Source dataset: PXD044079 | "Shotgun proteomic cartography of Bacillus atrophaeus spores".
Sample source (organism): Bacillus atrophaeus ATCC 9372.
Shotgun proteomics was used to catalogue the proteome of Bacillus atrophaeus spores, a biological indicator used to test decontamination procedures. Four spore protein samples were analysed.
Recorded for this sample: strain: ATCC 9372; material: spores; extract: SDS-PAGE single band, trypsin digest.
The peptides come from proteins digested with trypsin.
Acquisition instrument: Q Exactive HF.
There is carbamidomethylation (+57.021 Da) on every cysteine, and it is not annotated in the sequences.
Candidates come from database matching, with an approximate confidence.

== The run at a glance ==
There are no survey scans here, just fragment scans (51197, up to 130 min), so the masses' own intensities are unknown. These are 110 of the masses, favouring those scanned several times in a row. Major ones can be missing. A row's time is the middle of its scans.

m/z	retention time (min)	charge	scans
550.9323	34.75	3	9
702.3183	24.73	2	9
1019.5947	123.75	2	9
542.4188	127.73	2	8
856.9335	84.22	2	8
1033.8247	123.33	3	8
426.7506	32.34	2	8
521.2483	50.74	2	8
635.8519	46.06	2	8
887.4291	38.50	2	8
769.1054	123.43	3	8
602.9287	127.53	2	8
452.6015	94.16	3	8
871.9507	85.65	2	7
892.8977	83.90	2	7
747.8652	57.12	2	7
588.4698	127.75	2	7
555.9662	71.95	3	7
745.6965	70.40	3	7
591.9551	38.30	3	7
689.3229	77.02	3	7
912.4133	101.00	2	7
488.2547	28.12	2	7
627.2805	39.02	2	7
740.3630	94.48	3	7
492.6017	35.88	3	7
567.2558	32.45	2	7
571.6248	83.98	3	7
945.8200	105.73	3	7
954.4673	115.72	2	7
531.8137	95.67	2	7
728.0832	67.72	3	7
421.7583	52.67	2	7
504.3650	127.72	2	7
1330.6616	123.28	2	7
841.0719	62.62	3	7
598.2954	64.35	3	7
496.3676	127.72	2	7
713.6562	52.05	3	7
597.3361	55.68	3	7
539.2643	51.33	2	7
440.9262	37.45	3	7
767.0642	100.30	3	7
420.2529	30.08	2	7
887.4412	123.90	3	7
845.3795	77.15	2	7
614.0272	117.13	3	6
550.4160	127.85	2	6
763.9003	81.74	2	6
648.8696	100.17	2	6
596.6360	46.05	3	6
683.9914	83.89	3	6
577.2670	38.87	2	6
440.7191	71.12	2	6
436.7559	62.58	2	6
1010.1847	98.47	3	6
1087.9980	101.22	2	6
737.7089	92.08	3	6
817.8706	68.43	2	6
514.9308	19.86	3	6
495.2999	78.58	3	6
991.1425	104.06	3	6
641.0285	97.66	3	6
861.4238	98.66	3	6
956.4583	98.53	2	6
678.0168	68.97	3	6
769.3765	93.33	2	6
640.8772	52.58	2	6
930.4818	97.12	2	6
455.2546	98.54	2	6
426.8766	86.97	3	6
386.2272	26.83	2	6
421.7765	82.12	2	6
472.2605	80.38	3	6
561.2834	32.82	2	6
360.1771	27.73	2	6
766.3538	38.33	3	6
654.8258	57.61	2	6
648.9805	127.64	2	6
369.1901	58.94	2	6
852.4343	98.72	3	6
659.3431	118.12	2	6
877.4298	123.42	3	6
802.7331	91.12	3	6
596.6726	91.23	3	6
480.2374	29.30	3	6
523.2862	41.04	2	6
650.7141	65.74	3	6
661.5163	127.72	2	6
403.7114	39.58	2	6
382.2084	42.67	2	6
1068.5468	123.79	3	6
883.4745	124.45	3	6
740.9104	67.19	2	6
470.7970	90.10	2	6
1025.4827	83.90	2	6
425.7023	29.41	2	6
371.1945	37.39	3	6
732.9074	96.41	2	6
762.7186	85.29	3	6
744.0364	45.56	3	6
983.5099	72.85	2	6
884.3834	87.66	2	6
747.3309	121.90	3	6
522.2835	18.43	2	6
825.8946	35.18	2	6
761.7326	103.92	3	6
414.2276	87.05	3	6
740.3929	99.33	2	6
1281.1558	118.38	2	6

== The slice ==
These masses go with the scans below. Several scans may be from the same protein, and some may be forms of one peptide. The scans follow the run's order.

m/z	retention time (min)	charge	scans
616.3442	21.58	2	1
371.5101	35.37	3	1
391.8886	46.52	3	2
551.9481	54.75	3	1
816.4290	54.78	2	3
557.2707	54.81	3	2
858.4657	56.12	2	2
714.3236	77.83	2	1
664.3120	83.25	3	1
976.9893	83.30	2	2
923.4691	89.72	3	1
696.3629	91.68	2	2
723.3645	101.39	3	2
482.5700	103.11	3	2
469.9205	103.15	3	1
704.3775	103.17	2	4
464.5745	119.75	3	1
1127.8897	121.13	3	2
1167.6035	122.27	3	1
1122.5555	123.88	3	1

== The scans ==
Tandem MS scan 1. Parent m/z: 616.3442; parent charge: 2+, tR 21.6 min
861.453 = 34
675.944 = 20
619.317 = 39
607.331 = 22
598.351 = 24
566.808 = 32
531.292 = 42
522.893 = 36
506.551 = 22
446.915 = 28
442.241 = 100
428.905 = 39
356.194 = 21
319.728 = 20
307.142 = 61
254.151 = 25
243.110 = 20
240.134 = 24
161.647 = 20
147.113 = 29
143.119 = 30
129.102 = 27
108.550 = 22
Best match: VATVNKGAAICK
ID confidence: 0.99
Runners-up: none in contention
Matched peaks:
* 307.142 = y2
* 531.292 = y10²⁺
* 619.317 = y6
* 861.453 = y8
* 566.808 = y11²⁺
* 143.119 = a2
* 147.113 = y1
* 129.102 = y1-H2O
* 254.151 = b3-H2O
* 607.331 = p-H2O²⁺

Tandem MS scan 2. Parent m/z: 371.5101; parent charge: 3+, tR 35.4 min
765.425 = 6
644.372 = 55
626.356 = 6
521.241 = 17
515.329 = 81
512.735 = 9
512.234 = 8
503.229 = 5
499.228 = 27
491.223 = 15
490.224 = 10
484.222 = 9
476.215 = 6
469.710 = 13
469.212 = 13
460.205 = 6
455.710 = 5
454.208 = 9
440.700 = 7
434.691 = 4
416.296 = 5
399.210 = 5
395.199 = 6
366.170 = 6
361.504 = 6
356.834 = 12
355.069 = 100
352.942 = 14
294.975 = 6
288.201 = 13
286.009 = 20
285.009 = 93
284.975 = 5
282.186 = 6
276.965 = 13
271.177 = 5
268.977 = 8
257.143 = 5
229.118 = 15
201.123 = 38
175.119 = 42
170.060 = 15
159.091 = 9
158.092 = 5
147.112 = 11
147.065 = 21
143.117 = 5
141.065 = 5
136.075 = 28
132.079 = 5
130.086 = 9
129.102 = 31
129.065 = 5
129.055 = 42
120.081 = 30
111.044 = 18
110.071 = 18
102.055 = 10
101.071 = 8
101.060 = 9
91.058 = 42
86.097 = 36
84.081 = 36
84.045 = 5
Best match: unknown

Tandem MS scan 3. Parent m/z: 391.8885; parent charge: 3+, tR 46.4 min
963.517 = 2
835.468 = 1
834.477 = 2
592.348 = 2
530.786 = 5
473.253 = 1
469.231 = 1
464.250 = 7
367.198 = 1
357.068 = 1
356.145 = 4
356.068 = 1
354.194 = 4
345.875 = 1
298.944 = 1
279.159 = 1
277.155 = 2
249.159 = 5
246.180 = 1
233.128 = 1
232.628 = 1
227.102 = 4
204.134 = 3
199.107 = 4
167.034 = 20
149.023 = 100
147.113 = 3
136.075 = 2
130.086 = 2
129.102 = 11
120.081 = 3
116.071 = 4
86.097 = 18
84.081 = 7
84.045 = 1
Best match: LPEEIKPYGK
ID confidence: 0.99
Runners-up: none in contention
Matched peaks:
* 86.097 = imm L/I
* 129.102 = y1-H2O
* 84.081 = imm K-NH3
* 464.250 = y4
* 530.786 = y9²⁺
* 356.145 = int PEE
* 354.194 = y9³⁺
* 147.113 = y1
* 204.134 = y2
* 136.075 = imm Y
* 834.477 = y7
* 130.086 = y1-NH3
* 592.348 = y5
* 963.517 = y8
* 469.231 = b4
* 84.045 = imm E-H2O
* 232.628 = y4²⁺
* 473.253 = y8-H2O²⁺
* 367.198 = y3

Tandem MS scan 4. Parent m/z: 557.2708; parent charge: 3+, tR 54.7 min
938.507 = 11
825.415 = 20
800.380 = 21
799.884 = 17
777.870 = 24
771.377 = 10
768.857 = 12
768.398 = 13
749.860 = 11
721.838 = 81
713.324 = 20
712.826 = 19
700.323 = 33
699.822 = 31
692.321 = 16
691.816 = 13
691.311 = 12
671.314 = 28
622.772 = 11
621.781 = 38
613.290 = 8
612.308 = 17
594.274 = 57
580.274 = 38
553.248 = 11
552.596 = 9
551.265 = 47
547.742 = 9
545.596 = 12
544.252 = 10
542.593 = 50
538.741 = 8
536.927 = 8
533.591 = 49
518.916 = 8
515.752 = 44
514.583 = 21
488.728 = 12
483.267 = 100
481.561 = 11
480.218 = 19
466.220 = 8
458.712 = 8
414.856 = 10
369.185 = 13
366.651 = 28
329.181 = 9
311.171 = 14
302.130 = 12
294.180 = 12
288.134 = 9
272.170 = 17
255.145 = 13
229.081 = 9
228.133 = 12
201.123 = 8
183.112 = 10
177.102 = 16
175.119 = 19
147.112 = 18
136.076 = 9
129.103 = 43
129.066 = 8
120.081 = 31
Best match: AGVTVHELGGVEPNPR with a calcium ion in place of two protons (+37.947 Da) (unlocalised)
ID confidence: 0.90
Runners-up: none in contention
Matched peaks:
* 483.267 = y4
* 721.838 = y13²⁺
* 594.274 = b12²⁺
* 533.591 = y15³⁺
* 551.265 = p-H2O³⁺
* 621.781 = y11²⁺
* 700.323 = b14²⁺ 13C
* 699.822 = b14²⁺
* 366.651 = b7²⁺
* 671.314 = y12²⁺
* 514.583 = y14³⁺
* 800.380 = y15²⁺ 13C
* 713.324 = y13-NH3²⁺
* 825.415 = y8
* 712.826 = y13-H2O²⁺
* 480.218 = b10²⁺
* 175.119 = y1
* 272.170 = y2
* 612.308 = y5
* 799.884 = y15²⁺
* 692.321 = b14-NH3²⁺ 13C2
* 311.171 = b4-H2O
* 691.816 = b14-NH3²⁺ 13C
* 768.398 = y7
* 255.145 = y2-NH3
* 369.185 = y3-NH3
* 228.133 = b3
* 691.311 = b14-NH3²⁺
* 553.248 = y10²⁺
* 938.507 = y9
* 481.561 = y13³⁺
* 771.377 = y14²⁺
* 183.112 = int VT-H2O
* 544.252 = y10-H2O²⁺
* 329.181 = b4
* 201.123 = int VT
* 129.066 = b2

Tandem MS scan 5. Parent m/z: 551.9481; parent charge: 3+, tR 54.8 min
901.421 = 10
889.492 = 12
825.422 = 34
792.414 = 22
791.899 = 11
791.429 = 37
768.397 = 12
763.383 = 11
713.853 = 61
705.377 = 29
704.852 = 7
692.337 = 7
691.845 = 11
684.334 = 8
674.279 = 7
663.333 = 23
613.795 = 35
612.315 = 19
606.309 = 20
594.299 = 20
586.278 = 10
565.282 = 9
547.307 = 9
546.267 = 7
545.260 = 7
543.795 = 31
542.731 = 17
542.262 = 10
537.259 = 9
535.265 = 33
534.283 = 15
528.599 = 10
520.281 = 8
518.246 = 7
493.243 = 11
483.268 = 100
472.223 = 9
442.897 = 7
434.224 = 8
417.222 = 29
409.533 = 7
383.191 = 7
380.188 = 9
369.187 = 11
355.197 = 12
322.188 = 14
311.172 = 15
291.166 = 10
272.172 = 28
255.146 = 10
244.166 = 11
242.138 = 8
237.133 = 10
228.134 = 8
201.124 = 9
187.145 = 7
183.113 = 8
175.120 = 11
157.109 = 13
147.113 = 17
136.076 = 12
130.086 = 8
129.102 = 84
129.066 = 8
Compared with scan 4, this peptide measures about 15.97 Da lighter. Recurring here: scan 4's b2, b3, y1, y2, y4, y5, y7 and y8. Moved by the same mass, divided by the ion's charge: scan 4's b12²⁺ to 586.278, b14²⁺ to 691.845, y10²⁺ to 545.260, y11²⁺ to 613.795, y12²⁺ to 663.333.
Best match: AGVTVHELGGVEPNPR and a sodium ion in place of a proton (+21.982 Da), position not fixed by the fragments
ID confidence: 0.90
Runners-up: none in contention
Matched peaks:
* 483.268 = y4
* 713.853 = y13²⁺
* 613.795 = y11²⁺
* 825.422 = y8
* 272.172 = y2
* 663.333 = y12²⁺
* 594.299 = y5-H2O
* 612.315 = y5
* 311.172 = b4-H2O
* 157.109 = y1-H2O
* 768.397 = y7
* 369.187 = y3-NH3
* 763.383 = y14²⁺
* 791.899 = y15²⁺
* 691.845 = b14²⁺
* 175.120 = y1
* 255.146 = y2-NH3
* 586.278 = b12²⁺
* 237.133 = int VH
* 547.307 = b6-H2O
* 201.124 = int VT
* 183.113 = int VT-H2O
* 242.138 = y4²⁺
* 129.066 = b2
* 228.134 = b3
* 546.267 = p-NH3³⁺
* 704.852 = y13-H2O²⁺
* 545.260 = y10²⁺
* 383.191 = int GVEP

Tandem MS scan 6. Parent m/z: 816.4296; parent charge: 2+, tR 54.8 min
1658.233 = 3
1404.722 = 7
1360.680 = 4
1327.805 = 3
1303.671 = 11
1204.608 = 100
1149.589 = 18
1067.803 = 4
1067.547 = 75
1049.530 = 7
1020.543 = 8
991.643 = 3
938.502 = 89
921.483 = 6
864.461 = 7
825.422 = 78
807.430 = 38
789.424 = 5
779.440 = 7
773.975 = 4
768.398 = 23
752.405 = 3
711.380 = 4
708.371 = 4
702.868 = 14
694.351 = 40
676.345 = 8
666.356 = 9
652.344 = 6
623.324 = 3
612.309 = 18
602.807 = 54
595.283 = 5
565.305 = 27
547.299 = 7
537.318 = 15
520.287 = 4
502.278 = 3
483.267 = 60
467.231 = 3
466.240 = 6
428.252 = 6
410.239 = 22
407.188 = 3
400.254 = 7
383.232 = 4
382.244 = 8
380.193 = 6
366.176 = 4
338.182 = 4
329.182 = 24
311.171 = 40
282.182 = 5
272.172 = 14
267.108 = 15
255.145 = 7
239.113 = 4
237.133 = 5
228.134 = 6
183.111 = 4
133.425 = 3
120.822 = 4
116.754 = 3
Against scan 5, the neutral mass is about 21.98 Da lighter. The peaks in common include that scan's b3, y2, y4, y5, y7 and y8. Shifted by that mass, divided by the ion's charge: scan 5's y11²⁺ to 602.807, y12²⁺ to 652.344, y13²⁺ to 702.868, y14²⁺ to 752.405.
Best match: AGVTVHELGGVEPNPR
ID confidence: 0.99
Runners-up: none in contention
Matched peaks:
* 1204.608 = y11
* 938.502 = y9
* 825.422 = y8
* 1067.547 = y10
* 483.267 = y4
* 602.807 = y11²⁺
* 311.171 = b4-H2O
* 694.351 = b7
* 807.430 = b8
* 565.305 = b6
* 329.182 = b4
* 768.398 = y7
* 410.239 = b5-H2O
* 1149.589 = b12
* 612.309 = y5
* 267.108 = int HE
* 537.318 = a6
* 702.868 = y13²⁺
* 272.172 = y2
* 1303.671 = y12
* 666.356 = a7
* 1020.543 = b11
* 676.345 = b7-H2O
* 1049.530 = y10-H2O
* 864.461 = b9
* 255.145 = y2-NH3
* 547.299 = b6-H2O
* 1404.722 = y13
* 779.440 = a8
* 400.254 = a5
* 466.240 = y4-NH3
* 921.483 = b10
* 228.134 = b3
* 652.344 = y12²⁺
* 380.193 = int HEL
* 428.252 = b5
* 237.133 = int VH
* 789.424 = b8-H2O
* 595.283 = y5-NH3
* 338.182 = int TVH
* 366.176 = int VHE
* 239.113 = int HE-CO
* 711.380 = y6
* 1360.680 = b14
* 752.405 = y14²⁺

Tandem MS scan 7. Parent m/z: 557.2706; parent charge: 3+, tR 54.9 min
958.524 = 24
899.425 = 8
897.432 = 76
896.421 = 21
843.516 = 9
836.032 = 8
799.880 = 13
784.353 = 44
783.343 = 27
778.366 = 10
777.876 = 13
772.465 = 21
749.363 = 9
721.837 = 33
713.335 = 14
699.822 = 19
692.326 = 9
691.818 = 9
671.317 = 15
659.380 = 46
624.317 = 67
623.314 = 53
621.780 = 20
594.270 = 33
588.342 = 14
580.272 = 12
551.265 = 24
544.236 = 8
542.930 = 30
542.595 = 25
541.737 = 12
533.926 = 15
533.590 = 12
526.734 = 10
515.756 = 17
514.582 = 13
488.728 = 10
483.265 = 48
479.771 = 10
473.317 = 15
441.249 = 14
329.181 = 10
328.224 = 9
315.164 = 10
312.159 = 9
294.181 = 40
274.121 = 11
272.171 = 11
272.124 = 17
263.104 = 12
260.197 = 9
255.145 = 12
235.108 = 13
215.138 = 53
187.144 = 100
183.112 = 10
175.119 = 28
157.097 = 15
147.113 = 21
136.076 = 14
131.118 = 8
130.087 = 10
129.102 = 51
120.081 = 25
Same precursor as scan 4 and at about the same time. A modification may sit on another residue here, which would move the fragments between the two sites. Recurring here: that scan's y2, y4, y11²⁺, y12²⁺, y13²⁺, y14³⁺, y15²⁺ and y15³⁺.
Best match: AGVTVHELGGVEPNPR + a calcium ion in place of two protons (+37.947 Da) (site open)
ID confidence: 0.90
Runners-up: none in contention
Matched peaks:
* 483.265 = y4
* 721.837 = y13²⁺
* 594.270 = b12²⁺
* 175.119 = y1
* 551.265 = p-H2O³⁺
* 621.780 = y11²⁺
* 699.822 = b14²⁺
* 533.926 = y15³⁺ 13C
* 671.317 = y12²⁺
* 799.880 = y15²⁺
* 514.582 = y14³⁺
* 255.145 = y2-NH3
* 533.590 = y15³⁺
* 272.171 = y2
* 329.181 = b4
* 488.728 = y9²⁺

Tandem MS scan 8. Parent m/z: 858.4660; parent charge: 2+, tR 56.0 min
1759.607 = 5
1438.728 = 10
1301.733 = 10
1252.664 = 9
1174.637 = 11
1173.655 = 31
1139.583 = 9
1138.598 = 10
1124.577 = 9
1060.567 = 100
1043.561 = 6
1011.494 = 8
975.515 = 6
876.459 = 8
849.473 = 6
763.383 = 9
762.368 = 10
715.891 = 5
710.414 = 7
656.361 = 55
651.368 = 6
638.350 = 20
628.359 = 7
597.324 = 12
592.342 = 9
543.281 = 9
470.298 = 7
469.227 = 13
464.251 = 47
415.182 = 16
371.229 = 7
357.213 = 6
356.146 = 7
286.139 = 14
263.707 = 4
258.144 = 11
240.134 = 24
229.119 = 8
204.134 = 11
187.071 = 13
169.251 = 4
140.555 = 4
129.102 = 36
Relative to scan 3, this peptide measures about 542.27 Da heavier. Recurring here: scan 3's y2, y4 and y5. Moved by the same mass: scan 3's b4 to 1011.494 (b9 here).
Best match: GEVEKLPEEIKPYGK
ID confidence: 0.99
Runners-up: none in contention
Matched peaks:
* 1060.567 = y9
* 656.361 = b6
* 464.251 = y4
* 129.102 = y1-H2O
* 1173.655 = y10
* 638.350 = b6-H2O
* 415.182 = b4
* 286.139 = b3
* 187.071 = b2
* 469.227 = int LPEE
* 597.324 = int PEEIK
* 258.144 = a3
* 204.134 = y2
* 1301.733 = y11
* 543.281 = b5
* 592.342 = y5
* 1124.577 = b10
* 1252.664 = b11
* 1011.494 = b9
* 229.119 = int EV
* 356.146 = int PEE
* 470.298 = int VEKL
* 371.229 = int EKL
* 651.368 = y11²⁺
* 849.473 = p-H2O²⁺
* 357.213 = int VEK
* 715.891 = y12²⁺

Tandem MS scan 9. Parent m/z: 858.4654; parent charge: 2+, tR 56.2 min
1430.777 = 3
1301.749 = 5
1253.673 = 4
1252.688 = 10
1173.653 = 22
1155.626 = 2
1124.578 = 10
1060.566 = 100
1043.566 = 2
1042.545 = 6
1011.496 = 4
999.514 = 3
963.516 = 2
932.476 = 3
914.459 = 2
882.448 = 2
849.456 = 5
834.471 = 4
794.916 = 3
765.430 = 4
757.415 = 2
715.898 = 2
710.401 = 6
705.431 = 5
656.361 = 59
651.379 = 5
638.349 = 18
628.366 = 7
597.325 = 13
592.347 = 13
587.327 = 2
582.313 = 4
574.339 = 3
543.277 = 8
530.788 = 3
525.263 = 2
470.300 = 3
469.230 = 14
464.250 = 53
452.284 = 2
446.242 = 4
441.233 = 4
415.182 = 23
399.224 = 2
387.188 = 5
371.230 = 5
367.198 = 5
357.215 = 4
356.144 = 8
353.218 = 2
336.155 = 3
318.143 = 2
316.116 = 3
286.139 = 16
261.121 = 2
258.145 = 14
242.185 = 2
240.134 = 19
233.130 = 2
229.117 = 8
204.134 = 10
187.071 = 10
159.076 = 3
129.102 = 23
The same precursor as scan 8 and at about the same time. Recurring here: that scan's y2, y4, y5, y9, y10, y11, y11²⁺ and y12²⁺.
Best match: GEVEKLPEEIKPYGK
ID confidence: 0.99
Runners-up: none in contention
Matched peaks:
* 1060.566 = y9
* 656.361 = b6
* 464.250 = y4
* 129.102 = y1-H2O
* 415.182 = b4
* 1173.653 = y10
* 638.349 = b6-H2O
* 286.139 = b3
* 469.230 = int LPEE
* 258.145 = a3
* 592.347 = y5
* 597.325 = int PEEIK
* 1124.578 = b10
* 204.134 = y2
* 187.071 = b2
* 1252.688 = b11
* 229.117 = int EV
* 356.144 = int PEE
* 543.277 = b5
* 628.366 = a6
* 1042.545 = y9-H2O
* 1301.749 = y11
* 371.230 = int EKL
* 651.379 = y11²⁺
* 849.456 = p-H2O²⁺
* 705.431 = y6
* 367.198 = y3
* 387.188 = a4
* 765.430 = y13²⁺
* 834.471 = y7
* 446.242 = y4-H2O
* 1011.496 = b9
* 357.215 = int VEK
* 470.300 = int VEKL
* 1430.777 = y12
* 530.788 = y9²⁺
* 159.076 = a2
* 353.218 = int EKL-H2O
* 233.130 = int PY-CO
* 525.263 = b5-H2O
* 963.516 = y8
* 1155.626 = y10-H2O
* 715.898 = y12²⁺
* 261.121 = int PY
* 318.143 = int PYG
* 587.327 = y10²⁺
* 882.448 = b8
* 242.185 = int KL

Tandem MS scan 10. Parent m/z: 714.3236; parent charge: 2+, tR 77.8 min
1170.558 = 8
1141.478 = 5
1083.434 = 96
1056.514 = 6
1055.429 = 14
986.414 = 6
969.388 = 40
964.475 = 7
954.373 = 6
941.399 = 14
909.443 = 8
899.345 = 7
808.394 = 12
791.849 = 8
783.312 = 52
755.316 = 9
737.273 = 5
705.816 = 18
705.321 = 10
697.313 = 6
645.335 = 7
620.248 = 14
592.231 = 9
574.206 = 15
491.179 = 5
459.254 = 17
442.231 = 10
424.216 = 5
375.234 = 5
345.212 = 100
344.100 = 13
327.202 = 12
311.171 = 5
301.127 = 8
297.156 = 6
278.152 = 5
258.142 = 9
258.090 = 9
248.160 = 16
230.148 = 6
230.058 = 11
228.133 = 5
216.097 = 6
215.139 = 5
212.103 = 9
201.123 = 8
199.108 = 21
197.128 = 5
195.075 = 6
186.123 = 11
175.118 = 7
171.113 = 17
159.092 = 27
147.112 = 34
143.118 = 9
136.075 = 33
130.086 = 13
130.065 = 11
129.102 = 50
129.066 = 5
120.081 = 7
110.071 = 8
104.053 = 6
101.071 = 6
Best match: unidentified

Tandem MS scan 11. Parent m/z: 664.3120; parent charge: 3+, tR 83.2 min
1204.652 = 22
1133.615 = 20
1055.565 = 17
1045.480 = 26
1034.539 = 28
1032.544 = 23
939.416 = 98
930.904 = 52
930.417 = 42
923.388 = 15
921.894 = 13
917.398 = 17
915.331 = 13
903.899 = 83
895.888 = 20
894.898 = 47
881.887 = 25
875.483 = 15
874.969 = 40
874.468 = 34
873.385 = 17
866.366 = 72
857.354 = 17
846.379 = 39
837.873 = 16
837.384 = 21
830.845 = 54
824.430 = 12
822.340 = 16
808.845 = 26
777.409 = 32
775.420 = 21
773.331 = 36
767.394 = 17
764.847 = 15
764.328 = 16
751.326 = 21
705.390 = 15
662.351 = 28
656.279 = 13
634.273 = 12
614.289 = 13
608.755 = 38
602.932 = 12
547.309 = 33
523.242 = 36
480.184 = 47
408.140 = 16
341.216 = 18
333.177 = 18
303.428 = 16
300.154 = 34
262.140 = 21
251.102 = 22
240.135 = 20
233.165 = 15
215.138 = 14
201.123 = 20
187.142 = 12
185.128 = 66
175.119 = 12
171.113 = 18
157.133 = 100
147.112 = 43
Best match: LADYEITDEKLDTIADK and a calcium ion in place of two protons (+37.947 Da), position not fixed by the fragments
ID confidence: 0.90
Runners-up: none in contention
Matched peaks:
* 157.133 = a2
* 939.416 = y16²⁺
* 903.899 = y15²⁺
* 185.128 = b2
* 930.904 = y16-NH3²⁺
* 894.898 = y15-H2O²⁺
* 147.112 = y1
* 930.417 = y16-H2O²⁺
* 846.379 = y14²⁺
* 608.755 = b10²⁺
* 773.331 = b13²⁺
* 300.154 = b3
* 547.309 = y5
* 1032.544 = y9
* 775.420 = y7
* 837.384 = y14-H2O²⁺
* 262.140 = y2
* 333.177 = y3
* 764.328 = b13-H2O²⁺
* 837.873 = y14-NH3²⁺
* 408.140 = int DYE
* 764.847 = y13²⁺
* 215.138 = int IT
* 187.142 = int IT-CO
* 602.932 = y15³⁺

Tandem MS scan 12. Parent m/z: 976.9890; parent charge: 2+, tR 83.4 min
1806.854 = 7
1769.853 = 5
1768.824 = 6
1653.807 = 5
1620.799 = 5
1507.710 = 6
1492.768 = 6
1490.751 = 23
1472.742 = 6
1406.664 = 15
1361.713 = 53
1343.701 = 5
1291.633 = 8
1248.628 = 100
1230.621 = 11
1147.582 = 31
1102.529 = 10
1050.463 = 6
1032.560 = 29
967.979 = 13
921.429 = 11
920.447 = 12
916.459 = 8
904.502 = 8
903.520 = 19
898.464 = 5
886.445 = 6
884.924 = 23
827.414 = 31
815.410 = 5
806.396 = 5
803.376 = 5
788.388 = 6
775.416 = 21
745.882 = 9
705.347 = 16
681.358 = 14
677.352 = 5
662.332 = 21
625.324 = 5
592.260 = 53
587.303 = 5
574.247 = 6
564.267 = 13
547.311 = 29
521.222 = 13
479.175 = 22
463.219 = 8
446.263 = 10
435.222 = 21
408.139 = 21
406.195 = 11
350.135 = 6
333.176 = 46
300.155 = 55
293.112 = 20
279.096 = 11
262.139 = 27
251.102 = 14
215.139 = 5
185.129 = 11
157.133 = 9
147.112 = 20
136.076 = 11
Against scan 11, the neutral mass is about 37.95 Da lighter. Recurring here: scan 11's b2, b3, y1, y2, y3, y5, y7 and y9. Moved by the same mass, divided by the ion's charge: scan 11's y13²⁺ to 745.882, y14²⁺ to 827.414, y15²⁺ to 884.924, y16²⁺ to 920.447.
Best match: LADYEITDEKLDTIADK
ID confidence: 0.99
Runners-up: none in contention
Matched peaks:
* 1248.628 = y11
* 300.155 = b3
* 1361.713 = y12
* 592.260 = b5
* 333.176 = y3
* 827.414 = y14²⁺
* 1147.582 = y10
* 547.311 = y5
* 1032.560 = y9
* 262.139 = y2
* 1490.751 = y13
* 884.924 = y15²⁺
* 479.175 = int ADYE
* 435.222 = a4
* 775.416 = y7
* 408.139 = int DYE
* 662.332 = y6
* 147.112 = y1
* 293.112 = int YE
* 903.520 = y8
* 705.347 = b6
* 1406.664 = b12
* 251.102 = int DY-CO
* 681.358 = y12²⁺
* 564.267 = a5
* 967.979 = p-H2O²⁺
* 521.222 = int DYEI
* 920.447 = y16²⁺
* 279.096 = int DY
* 185.129 = b2
* 406.195 = int YEI
* 136.076 = imm Y
* 921.429 = b8
* 1230.621 = y11-H2O
* 446.263 = y4
* 745.882 = y13²⁺
* 157.133 = a2
* 463.219 = b4
* 1291.633 = b11
* 1806.854 = b16
* 1472.742 = y13-H2O
* 1050.463 = b9
* 350.135 = int ADY
* 788.388 = b7-H2O
* 574.247 = b5-H2O
* 1507.710 = b13
* 1768.824 = y15
* 1343.701 = y12-H2O
* 215.139 = int IT
* 1620.799 = b14
* 806.396 = b7
* 1653.807 = y14
* 677.352 = a6

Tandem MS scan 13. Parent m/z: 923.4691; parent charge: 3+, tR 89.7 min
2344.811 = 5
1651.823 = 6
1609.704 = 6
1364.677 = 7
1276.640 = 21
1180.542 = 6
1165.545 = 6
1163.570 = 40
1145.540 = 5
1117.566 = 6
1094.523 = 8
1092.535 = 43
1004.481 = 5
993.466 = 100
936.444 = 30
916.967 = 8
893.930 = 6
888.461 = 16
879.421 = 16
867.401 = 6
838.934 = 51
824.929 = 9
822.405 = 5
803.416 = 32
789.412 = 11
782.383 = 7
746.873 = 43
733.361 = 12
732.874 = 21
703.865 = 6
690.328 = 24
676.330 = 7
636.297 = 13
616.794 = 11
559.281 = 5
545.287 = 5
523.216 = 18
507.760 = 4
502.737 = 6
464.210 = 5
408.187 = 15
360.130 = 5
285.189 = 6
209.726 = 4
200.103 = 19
Best match: GAAICKEHHIDFLLAVGGGSVIDCTK
ID confidence: 0.99
Runners-up: none in contention
Matched peaks:
* 993.466 = y10
* 838.934 = b15²⁺
* 746.873 = b13²⁺
* 1092.535 = y11
* 1163.570 = y12
* 803.416 = b14²⁺
* 936.444 = y9
* 690.328 = b12²⁺
* 1276.640 = y13
* 200.103 = b3
* 523.216 = y4
* 888.461 = b16²⁺
* 879.421 = y8
* 408.187 = y3
* 636.297 = y5
* 616.794 = b11²⁺
* 916.967 = b17²⁺
* 867.401 = b8
* 1651.823 = y16
* 502.737 = b9²⁺
* 1117.566 = b10
* 822.405 = y7
* 559.281 = b10²⁺
* 1004.481 = b9
* 1145.540 = y12-H2O

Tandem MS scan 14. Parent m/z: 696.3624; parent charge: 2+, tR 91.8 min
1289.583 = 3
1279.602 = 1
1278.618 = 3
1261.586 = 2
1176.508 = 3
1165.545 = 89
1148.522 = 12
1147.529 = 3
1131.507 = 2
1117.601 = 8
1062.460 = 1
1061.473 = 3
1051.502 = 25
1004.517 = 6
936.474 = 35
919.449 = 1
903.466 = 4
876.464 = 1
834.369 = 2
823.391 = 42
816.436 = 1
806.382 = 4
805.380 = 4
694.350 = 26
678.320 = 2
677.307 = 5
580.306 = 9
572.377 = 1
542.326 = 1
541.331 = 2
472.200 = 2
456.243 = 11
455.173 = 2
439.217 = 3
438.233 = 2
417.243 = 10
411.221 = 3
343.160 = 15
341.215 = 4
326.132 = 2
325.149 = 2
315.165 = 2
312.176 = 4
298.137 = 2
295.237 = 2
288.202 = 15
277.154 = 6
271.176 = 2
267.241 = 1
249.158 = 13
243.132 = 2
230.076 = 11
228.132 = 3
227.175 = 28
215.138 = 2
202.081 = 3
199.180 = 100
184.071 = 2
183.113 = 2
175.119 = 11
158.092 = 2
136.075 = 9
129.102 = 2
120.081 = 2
Best match: LINDLENYELR
ID confidence: 0.99
Runners-up: none in contention
Matched peaks:
* 199.180 = a2
* 1165.545 = y9
* 823.391 = y6
* 936.474 = y7
* 227.175 = b2
* 694.350 = y5
* 1051.502 = y8
* 343.160 = int IND
* 288.202 = y2
* 1148.522 = y9-NH3
* 230.076 = int ND
* 456.243 = b4
* 175.119 = y1
* 417.243 = y3
* 580.306 = y4
* 136.075 = imm Y
* 341.215 = b3
* 806.382 = y6-H2O 13C
* 805.380 = y6-H2O
* 202.081 = int ND-CO
* 1278.618 = y10
* 439.217 = b4-NH3
* 1147.529 = y9-H2O
* 228.132 = int IN
* 472.200 = int NDLE
* 215.138 = int LE-CO
* 158.092 = y1-NH3
* 438.233 = b4-H2O
* 271.176 = y2-NH3
* 243.132 = int LE
* 919.449 = y7-NH3

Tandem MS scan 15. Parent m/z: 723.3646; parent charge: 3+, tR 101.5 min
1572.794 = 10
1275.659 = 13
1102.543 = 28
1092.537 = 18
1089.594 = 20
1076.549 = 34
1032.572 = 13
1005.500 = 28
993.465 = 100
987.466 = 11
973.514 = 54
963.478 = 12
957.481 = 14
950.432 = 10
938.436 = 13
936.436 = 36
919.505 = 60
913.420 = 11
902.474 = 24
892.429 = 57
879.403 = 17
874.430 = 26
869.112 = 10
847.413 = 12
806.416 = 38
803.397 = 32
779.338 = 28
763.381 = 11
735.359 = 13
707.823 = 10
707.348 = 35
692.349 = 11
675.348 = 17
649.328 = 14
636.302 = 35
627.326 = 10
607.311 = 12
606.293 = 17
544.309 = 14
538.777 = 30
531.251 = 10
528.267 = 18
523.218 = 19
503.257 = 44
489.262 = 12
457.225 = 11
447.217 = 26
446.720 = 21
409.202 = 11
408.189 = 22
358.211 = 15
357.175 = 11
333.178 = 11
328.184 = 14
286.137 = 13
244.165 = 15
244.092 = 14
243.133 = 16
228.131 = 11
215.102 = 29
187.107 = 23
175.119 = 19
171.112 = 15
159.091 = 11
Against scan 13, this peptide measures about 600.31 Da lighter. Recurring here: scan 13's y3, y4, y5, y9, y10 and y11. Shifted by that mass, divided by the ion's charge: scan 13's b13²⁺ to 446.720 (b7²⁺ here), b14²⁺ to 503.257 (b8²⁺ here), b15²⁺ to 538.777 (b9²⁺ here).
Best match: EHHIDFLLAVGGGSVIDCTK
ID confidence: 0.99
Runners-up: none in contention
Matched peaks:
* 993.465 = y10
* 892.429 = b7
* 503.257 = b8²⁺
* 936.436 = y9
* 636.302 = y5
* 1076.549 = b9
* 538.777 = b9²⁺
* 779.338 = b6
* 1005.500 = b8
* 874.430 = b7-H2O
* 408.189 = y3
* 446.720 = b7²⁺
* 523.218 = y4
* 1092.537 = y11
* 328.184 = int VID
* 735.359 = y6

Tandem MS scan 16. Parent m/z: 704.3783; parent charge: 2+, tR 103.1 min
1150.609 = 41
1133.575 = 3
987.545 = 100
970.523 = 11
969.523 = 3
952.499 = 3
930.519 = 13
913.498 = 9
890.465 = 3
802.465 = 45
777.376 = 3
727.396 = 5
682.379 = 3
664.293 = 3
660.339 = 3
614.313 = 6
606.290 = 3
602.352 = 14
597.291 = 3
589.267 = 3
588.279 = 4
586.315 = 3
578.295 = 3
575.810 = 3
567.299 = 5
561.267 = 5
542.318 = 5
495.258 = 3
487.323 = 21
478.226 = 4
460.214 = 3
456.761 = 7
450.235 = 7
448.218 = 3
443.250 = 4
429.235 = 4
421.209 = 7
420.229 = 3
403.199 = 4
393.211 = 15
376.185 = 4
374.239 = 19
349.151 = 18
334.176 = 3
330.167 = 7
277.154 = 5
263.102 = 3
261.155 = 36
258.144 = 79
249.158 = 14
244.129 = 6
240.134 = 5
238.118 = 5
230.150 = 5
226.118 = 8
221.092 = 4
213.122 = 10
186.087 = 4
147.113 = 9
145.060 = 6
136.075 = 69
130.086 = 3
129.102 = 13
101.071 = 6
Best match: SGLYGQVTDLLNK
ID confidence: 0.99
Runners-up: none in contention
Matched peaks:
* 987.545 = y9
* 258.144 = b3
* 136.075 = imm Y
* 802.465 = y7
* 1150.609 = y10
* 261.155 = y2
* 487.323 = y4
* 374.239 = y3
* 349.151 = int YGQ
* 393.211 = a4
* 249.158 = int LY-CO
* 602.352 = y5
* 129.102 = y1-H2O
* 930.519 = y8
* 970.523 = y9-NH3
* 913.498 = y8-NH3
* 147.113 = y1
* 330.167 = int TDL
* 421.209 = b4
* 450.235 = a5
* 456.761 = y8-H2O²⁺
* 101.071 = imm Q
* 244.129 = y2-NH3
* 145.060 = b2
* 277.154 = int LY
* 567.299 = y10-NH3²⁺
* 240.134 = b3-H2O
* 230.150 = a3
* 478.226 = b5
* 588.279 = b6-H2O
* 443.250 = int TDLL
* 186.087 = int GQ
* 403.199 = b4-H2O
* 221.092 = int YG
* 429.235 = int VTDL
* 606.290 = b6
* 575.810 = y10²⁺
* 1133.575 = y10-NH3
* 130.086 = y1-NH3
* 334.176 = int GLY
* 448.218 = int YGQV
* 460.214 = b5-H2O
* 578.295 = a6

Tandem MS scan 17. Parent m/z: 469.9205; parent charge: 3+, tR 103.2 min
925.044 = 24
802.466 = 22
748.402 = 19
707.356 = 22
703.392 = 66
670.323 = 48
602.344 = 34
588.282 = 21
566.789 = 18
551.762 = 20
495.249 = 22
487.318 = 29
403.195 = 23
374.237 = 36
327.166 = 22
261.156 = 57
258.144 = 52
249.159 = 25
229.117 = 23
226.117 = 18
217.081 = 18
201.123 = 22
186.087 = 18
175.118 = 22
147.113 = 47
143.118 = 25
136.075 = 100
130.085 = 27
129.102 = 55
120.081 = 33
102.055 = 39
The same neutral mass as scan 16, at another charge and at about the same time. The peaks in common include that scan's b3, y1, y2, y3, y4, y5 and y7.
Best match: SGLYGQVTDLLNK
ID confidence: 0.99
Runners-up: none in contention
Matched peaks:
* 136.075 = imm Y
* 703.392 = y6
* 261.156 = y2
* 129.102 = y1-H2O
* 258.144 = b3
* 147.113 = y1
* 374.237 = y3
* 602.344 = y5
* 487.318 = y4
* 130.085 = y1-NH3
* 229.117 = int DL
* 403.195 = b4-H2O
* 201.123 = int VT
* 802.466 = y7
* 588.282 = b6-H2O
* 186.087 = int GQ
* 566.789 = y10-H2O²⁺
* 217.081 = int TD

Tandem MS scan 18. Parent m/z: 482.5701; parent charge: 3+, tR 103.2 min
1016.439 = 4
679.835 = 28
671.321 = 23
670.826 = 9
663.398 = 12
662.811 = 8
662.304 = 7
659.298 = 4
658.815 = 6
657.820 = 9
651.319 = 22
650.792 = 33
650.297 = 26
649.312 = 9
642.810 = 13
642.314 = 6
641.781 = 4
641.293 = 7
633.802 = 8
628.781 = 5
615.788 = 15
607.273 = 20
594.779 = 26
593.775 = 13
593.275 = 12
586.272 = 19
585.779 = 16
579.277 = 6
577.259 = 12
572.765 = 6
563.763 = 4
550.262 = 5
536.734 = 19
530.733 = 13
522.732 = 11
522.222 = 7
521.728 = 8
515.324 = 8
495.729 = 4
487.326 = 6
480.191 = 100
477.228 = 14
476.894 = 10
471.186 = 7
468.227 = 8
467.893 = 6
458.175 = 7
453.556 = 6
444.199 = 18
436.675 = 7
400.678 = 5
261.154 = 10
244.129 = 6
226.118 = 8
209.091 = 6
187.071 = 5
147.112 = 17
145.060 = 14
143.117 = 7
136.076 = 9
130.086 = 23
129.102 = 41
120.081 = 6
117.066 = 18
Against scan 16, this peptide measures about 37.95 Da heavier. The peaks in common include scan 16's b2, y1, y2 and y4. Moved by the same mass, divided by the ion's charge: scan 16's y10²⁺ to 594.779.
Best match: SGLYGQVTDLLNK and a calcium ion in place of two protons (+37.947 Da), position not fixed by the fragments
ID confidence: 0.90
Runners-up: none in contention
Matched peaks:
* 129.102 = y1-H2O
* 679.835 = y12²⁺
* 594.779 = y10²⁺
* 130.086 = y1-NH3
* 671.321 = y12-NH3²⁺
* 651.319 = y11²⁺
* 586.272 = y10-NH3²⁺
* 117.066 = a2
* 147.112 = y1
* 585.779 = y10-H2O²⁺
* 145.060 = b2
* 477.228 = p-NH3³⁺ 13C
* 642.810 = y11-NH3²⁺
* 476.894 = p-NH3³⁺
* 261.154 = y2
* 136.076 = imm Y
* 670.826 = y12-H2O²⁺
* 453.556 = y12³⁺
* 244.129 = y2-NH3
* 487.326 = y4
* 642.314 = y11-H2O²⁺

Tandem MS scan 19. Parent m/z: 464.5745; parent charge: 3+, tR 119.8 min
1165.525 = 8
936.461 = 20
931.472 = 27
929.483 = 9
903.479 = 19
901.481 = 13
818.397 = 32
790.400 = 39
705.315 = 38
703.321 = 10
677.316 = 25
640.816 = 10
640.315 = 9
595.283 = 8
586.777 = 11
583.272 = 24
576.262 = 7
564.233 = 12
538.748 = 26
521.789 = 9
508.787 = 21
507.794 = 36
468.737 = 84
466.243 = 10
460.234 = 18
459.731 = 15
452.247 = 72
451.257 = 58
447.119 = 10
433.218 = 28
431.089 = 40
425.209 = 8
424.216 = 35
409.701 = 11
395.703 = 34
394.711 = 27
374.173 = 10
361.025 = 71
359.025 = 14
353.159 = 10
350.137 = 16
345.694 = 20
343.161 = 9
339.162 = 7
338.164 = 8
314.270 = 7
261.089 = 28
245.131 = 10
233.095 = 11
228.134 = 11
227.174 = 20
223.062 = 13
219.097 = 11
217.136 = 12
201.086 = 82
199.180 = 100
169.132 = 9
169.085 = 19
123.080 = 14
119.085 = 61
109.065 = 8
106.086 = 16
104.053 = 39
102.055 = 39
Best match: LINDLENYELR
ID confidence: 0.25
Runners-up: another sequence or form (confidence 0.75)
Matched peaks:
* 199.180 = a2
* 468.737 = y7²⁺
* 102.055 = imm E
* 677.316 = y5-NH3
* 583.272 = y9²⁺
* 227.174 = b2
* 936.461 = y7
* 460.234 = y7-NH3²⁺
* 459.731 = y7-H2O²⁺
* 1165.525 = y9
* 339.162 = y5-NH3²⁺

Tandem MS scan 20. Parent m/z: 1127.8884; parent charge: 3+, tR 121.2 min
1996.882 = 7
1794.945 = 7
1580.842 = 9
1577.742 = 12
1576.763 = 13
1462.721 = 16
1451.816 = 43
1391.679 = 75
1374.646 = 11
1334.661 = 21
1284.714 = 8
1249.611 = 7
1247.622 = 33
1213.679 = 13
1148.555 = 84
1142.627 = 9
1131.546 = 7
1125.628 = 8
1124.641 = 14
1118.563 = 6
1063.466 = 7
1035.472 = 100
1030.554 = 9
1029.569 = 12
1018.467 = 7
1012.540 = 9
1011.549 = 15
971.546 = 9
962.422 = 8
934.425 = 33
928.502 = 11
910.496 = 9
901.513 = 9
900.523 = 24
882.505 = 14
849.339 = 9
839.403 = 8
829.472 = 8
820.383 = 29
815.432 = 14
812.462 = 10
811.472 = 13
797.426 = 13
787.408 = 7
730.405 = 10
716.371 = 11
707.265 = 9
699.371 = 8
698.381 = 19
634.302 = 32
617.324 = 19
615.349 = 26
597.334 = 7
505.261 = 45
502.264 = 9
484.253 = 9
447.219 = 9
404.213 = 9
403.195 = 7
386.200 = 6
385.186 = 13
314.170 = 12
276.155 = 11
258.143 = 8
Best match: EALPFGTVLTLAATGSEM(+15.99)NAGSVITNWETQEK
ID confidence: 0.99
Runners-up: none in contention
Matched peaks:
* 1035.472 = y8
* 1148.555 = y9
* 1391.679 = y12
* 505.261 = y4
* 934.425 = y7
* 1247.622 = y10
* 634.302 = y5
* 820.383 = y6
* 615.349 = int PFGTVL
* 1334.661 = y11
* 1462.721 = y13
* 1011.549 = b10-H2O
* 815.432 = b8
* 1124.641 = b11-H2O
* 1576.763 = y14
* 1213.679 = b12
* 314.170 = b3
* 276.155 = y2
* 1374.646 = y12-NH3
* 404.213 = y3
* 910.496 = b9-H2O
* 502.264 = int PFGTV
* 258.143 = y2-H2O
* 1284.714 = b13
* 1996.882 = y18
* 403.195 = int PFGT
* 386.200 = y3-H2O

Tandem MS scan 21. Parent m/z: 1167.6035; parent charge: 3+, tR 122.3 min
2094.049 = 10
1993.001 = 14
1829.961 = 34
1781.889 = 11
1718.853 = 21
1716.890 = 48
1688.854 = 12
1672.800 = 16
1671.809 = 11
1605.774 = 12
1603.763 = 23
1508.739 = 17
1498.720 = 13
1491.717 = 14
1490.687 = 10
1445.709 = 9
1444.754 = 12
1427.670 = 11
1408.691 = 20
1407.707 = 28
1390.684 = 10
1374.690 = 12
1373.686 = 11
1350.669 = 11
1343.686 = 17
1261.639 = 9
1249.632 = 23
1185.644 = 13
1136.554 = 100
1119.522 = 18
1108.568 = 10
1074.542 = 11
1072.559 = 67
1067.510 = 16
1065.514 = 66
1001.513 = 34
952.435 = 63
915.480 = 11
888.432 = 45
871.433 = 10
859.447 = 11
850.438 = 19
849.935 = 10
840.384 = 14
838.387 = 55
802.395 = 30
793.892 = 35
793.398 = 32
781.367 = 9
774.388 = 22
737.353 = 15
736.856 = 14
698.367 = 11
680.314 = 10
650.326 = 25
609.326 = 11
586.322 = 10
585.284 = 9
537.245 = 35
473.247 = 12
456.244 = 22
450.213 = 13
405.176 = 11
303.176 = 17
Best match: LINDLENYELRETILYTGTIALNGMLSM(+15.99)GAR
ID confidence: 0.90
Runners-up: none in contention
Matched peaks:
* 1136.554 = y11
* 1072.559 = y11-CH4SO
* 1065.514 = y10
* 952.435 = y9
* 838.387 = y8
* 1716.890 = b14
* 888.432 = y9-CH4SO
* 793.892 = b13-NH3²⁺
* 537.245 = y5
* 1829.961 = b15
* 1001.513 = y10-CH4SO
* 793.398 = b13-H2O²⁺
* 802.395 = b13²⁺
* 1407.707 = y14
* 650.326 = y6
* 1249.632 = y12
* 774.388 = y8-CH4SO
* 456.244 = b4
* 850.438 = b14-NH3²⁺
* 1119.522 = y11-NH3
* 303.176 = y3
* 1508.739 = y15
* 1672.800 = y16 13C
* 1491.717 = y15-NH3
* 1993.001 = b16
* 1185.644 = y12-CH4SO
* 450.213 = y4
* 1444.754 = y15-CH4SO
* 1374.690 = b11 13C
* 473.247 = y5-CH4SO
* 405.176 = int LSM(+15.99)G
* 1671.809 = y16
* 1350.669 = y13
* 1373.686 = b11
* 698.367 = b6
* 915.480 = b15²⁺
* 1390.684 = y14-NH3
* 2094.049 = b17
* 849.935 = b14-H2O²⁺
* 781.367 = y7

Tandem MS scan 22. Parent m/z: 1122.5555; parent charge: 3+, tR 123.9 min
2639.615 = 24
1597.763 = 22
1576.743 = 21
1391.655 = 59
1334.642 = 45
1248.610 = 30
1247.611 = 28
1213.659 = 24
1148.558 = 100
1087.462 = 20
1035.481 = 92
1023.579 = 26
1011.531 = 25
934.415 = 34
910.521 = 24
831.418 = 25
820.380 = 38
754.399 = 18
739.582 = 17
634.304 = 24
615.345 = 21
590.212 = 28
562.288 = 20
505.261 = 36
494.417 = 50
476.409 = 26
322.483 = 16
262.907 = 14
Relative to scan 20, this peptide measures about 16.00 Da lighter. Recurring here: scan 20's y6, y7, y8, y9, y10, y11, y12 and y14.
Best match: EALPFGTVLTLAATGSEMNAGSVITNWETQEK
ID confidence: 0.90
Runners-up: none in contention
Matched peaks:
* 1148.558 = y9
* 1035.481 = y8
* 1391.655 = y12
* 1334.642 = y11
* 820.380 = y6
* 505.261 = y4
* 934.415 = y7
* 1248.610 = y10 13C
* 1247.611 = y10
* 1011.531 = b10-H2O
* 1213.659 = b12
* 910.521 = b9-H2O
* 634.304 = y5
* 1576.743 = y14
* 615.345 = int PFGTVL

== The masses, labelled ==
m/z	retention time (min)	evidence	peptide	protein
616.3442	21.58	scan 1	VATVNKGAAICK	YugJ (A0ABN3ZCA4)
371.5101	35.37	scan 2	unknown	-
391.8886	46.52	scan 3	LPEEIKPYGK	YugJ (A0ABN3ZCA4)
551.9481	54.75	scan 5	AGVTVHELGGVEPNPR with a sodium ion in place of a proton (+21.982 Da) (unlocalised)	YugJ (A0ABN3ZCA4)
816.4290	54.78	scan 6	AGVTVHELGGVEPNPR	YugJ (A0ABN3ZCA4)
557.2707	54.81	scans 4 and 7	AGVTVHELGGVEPNPR with a calcium ion in place of two protons (+37.947 Da); the site is not settled	YugJ (A0ABN3ZCA4)
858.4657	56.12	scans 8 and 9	GEVEKLPEEIKPYGK	YugJ (A0ABN3ZCA4)
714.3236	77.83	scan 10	unknown	-
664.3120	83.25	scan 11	LADYEITDEKLDTIADK + a calcium ion in place of two protons (+37.947 Da) (site open)	YugJ (A0ABN3ZCA4)
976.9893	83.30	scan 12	LADYEITDEKLDTIADK	YugJ (A0ABN3ZCA4)
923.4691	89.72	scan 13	GAAICKEHHIDFLLAVGGGSVIDCTK	YugJ (A0ABN3ZCA4)
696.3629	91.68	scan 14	LINDLENYELR	YugJ (A0ABN3ZCA4)
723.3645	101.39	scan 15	EHHIDFLLAVGGGSVIDCTK	YugJ (A0ABN3ZCA4)
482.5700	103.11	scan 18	SGLYGQVTDLLNK and a calcium ion in place of two protons (+37.947 Da), position not fixed by the fragments	YugJ (A0ABN3ZCA4)
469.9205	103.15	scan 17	SGLYGQVTDLLNK	YugJ (A0ABN3ZCA4)
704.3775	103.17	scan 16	SGLYGQVTDLLNK	YugJ (A0ABN3ZCA4)
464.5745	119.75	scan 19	LINDLENYELR (only a guess)	YugJ (A0ABN3ZCA4), if the peptide is right
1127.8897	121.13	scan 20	EALPFGTVLTLAATGSEM(+15.99)NAGSVITNWETQEK	YugJ (A0ABN3ZCA4)
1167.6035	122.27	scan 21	LINDLENYELRETILYTGTIALNGMLSM(+15.99)GAR	YugJ (A0ABN3ZCA4)
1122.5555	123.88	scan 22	EALPFGTVLTLAATGSEMNAGSVITNWETQEK	YugJ (A0ABN3ZCA4)

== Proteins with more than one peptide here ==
- Scans 1, 3, 4, 5, 6, 7, 8, 9, 11, 12, 13, 14, 15, 16, 17, 18, 20, 21 and 22: 11 peptides of YugJ (BATR1942_13530, A0ABN3ZCA4). These scans cover residues 17-31, 45-105, 129-160, 231-261 and 345-361 of its 387 residues. Scan 19 may belong here too.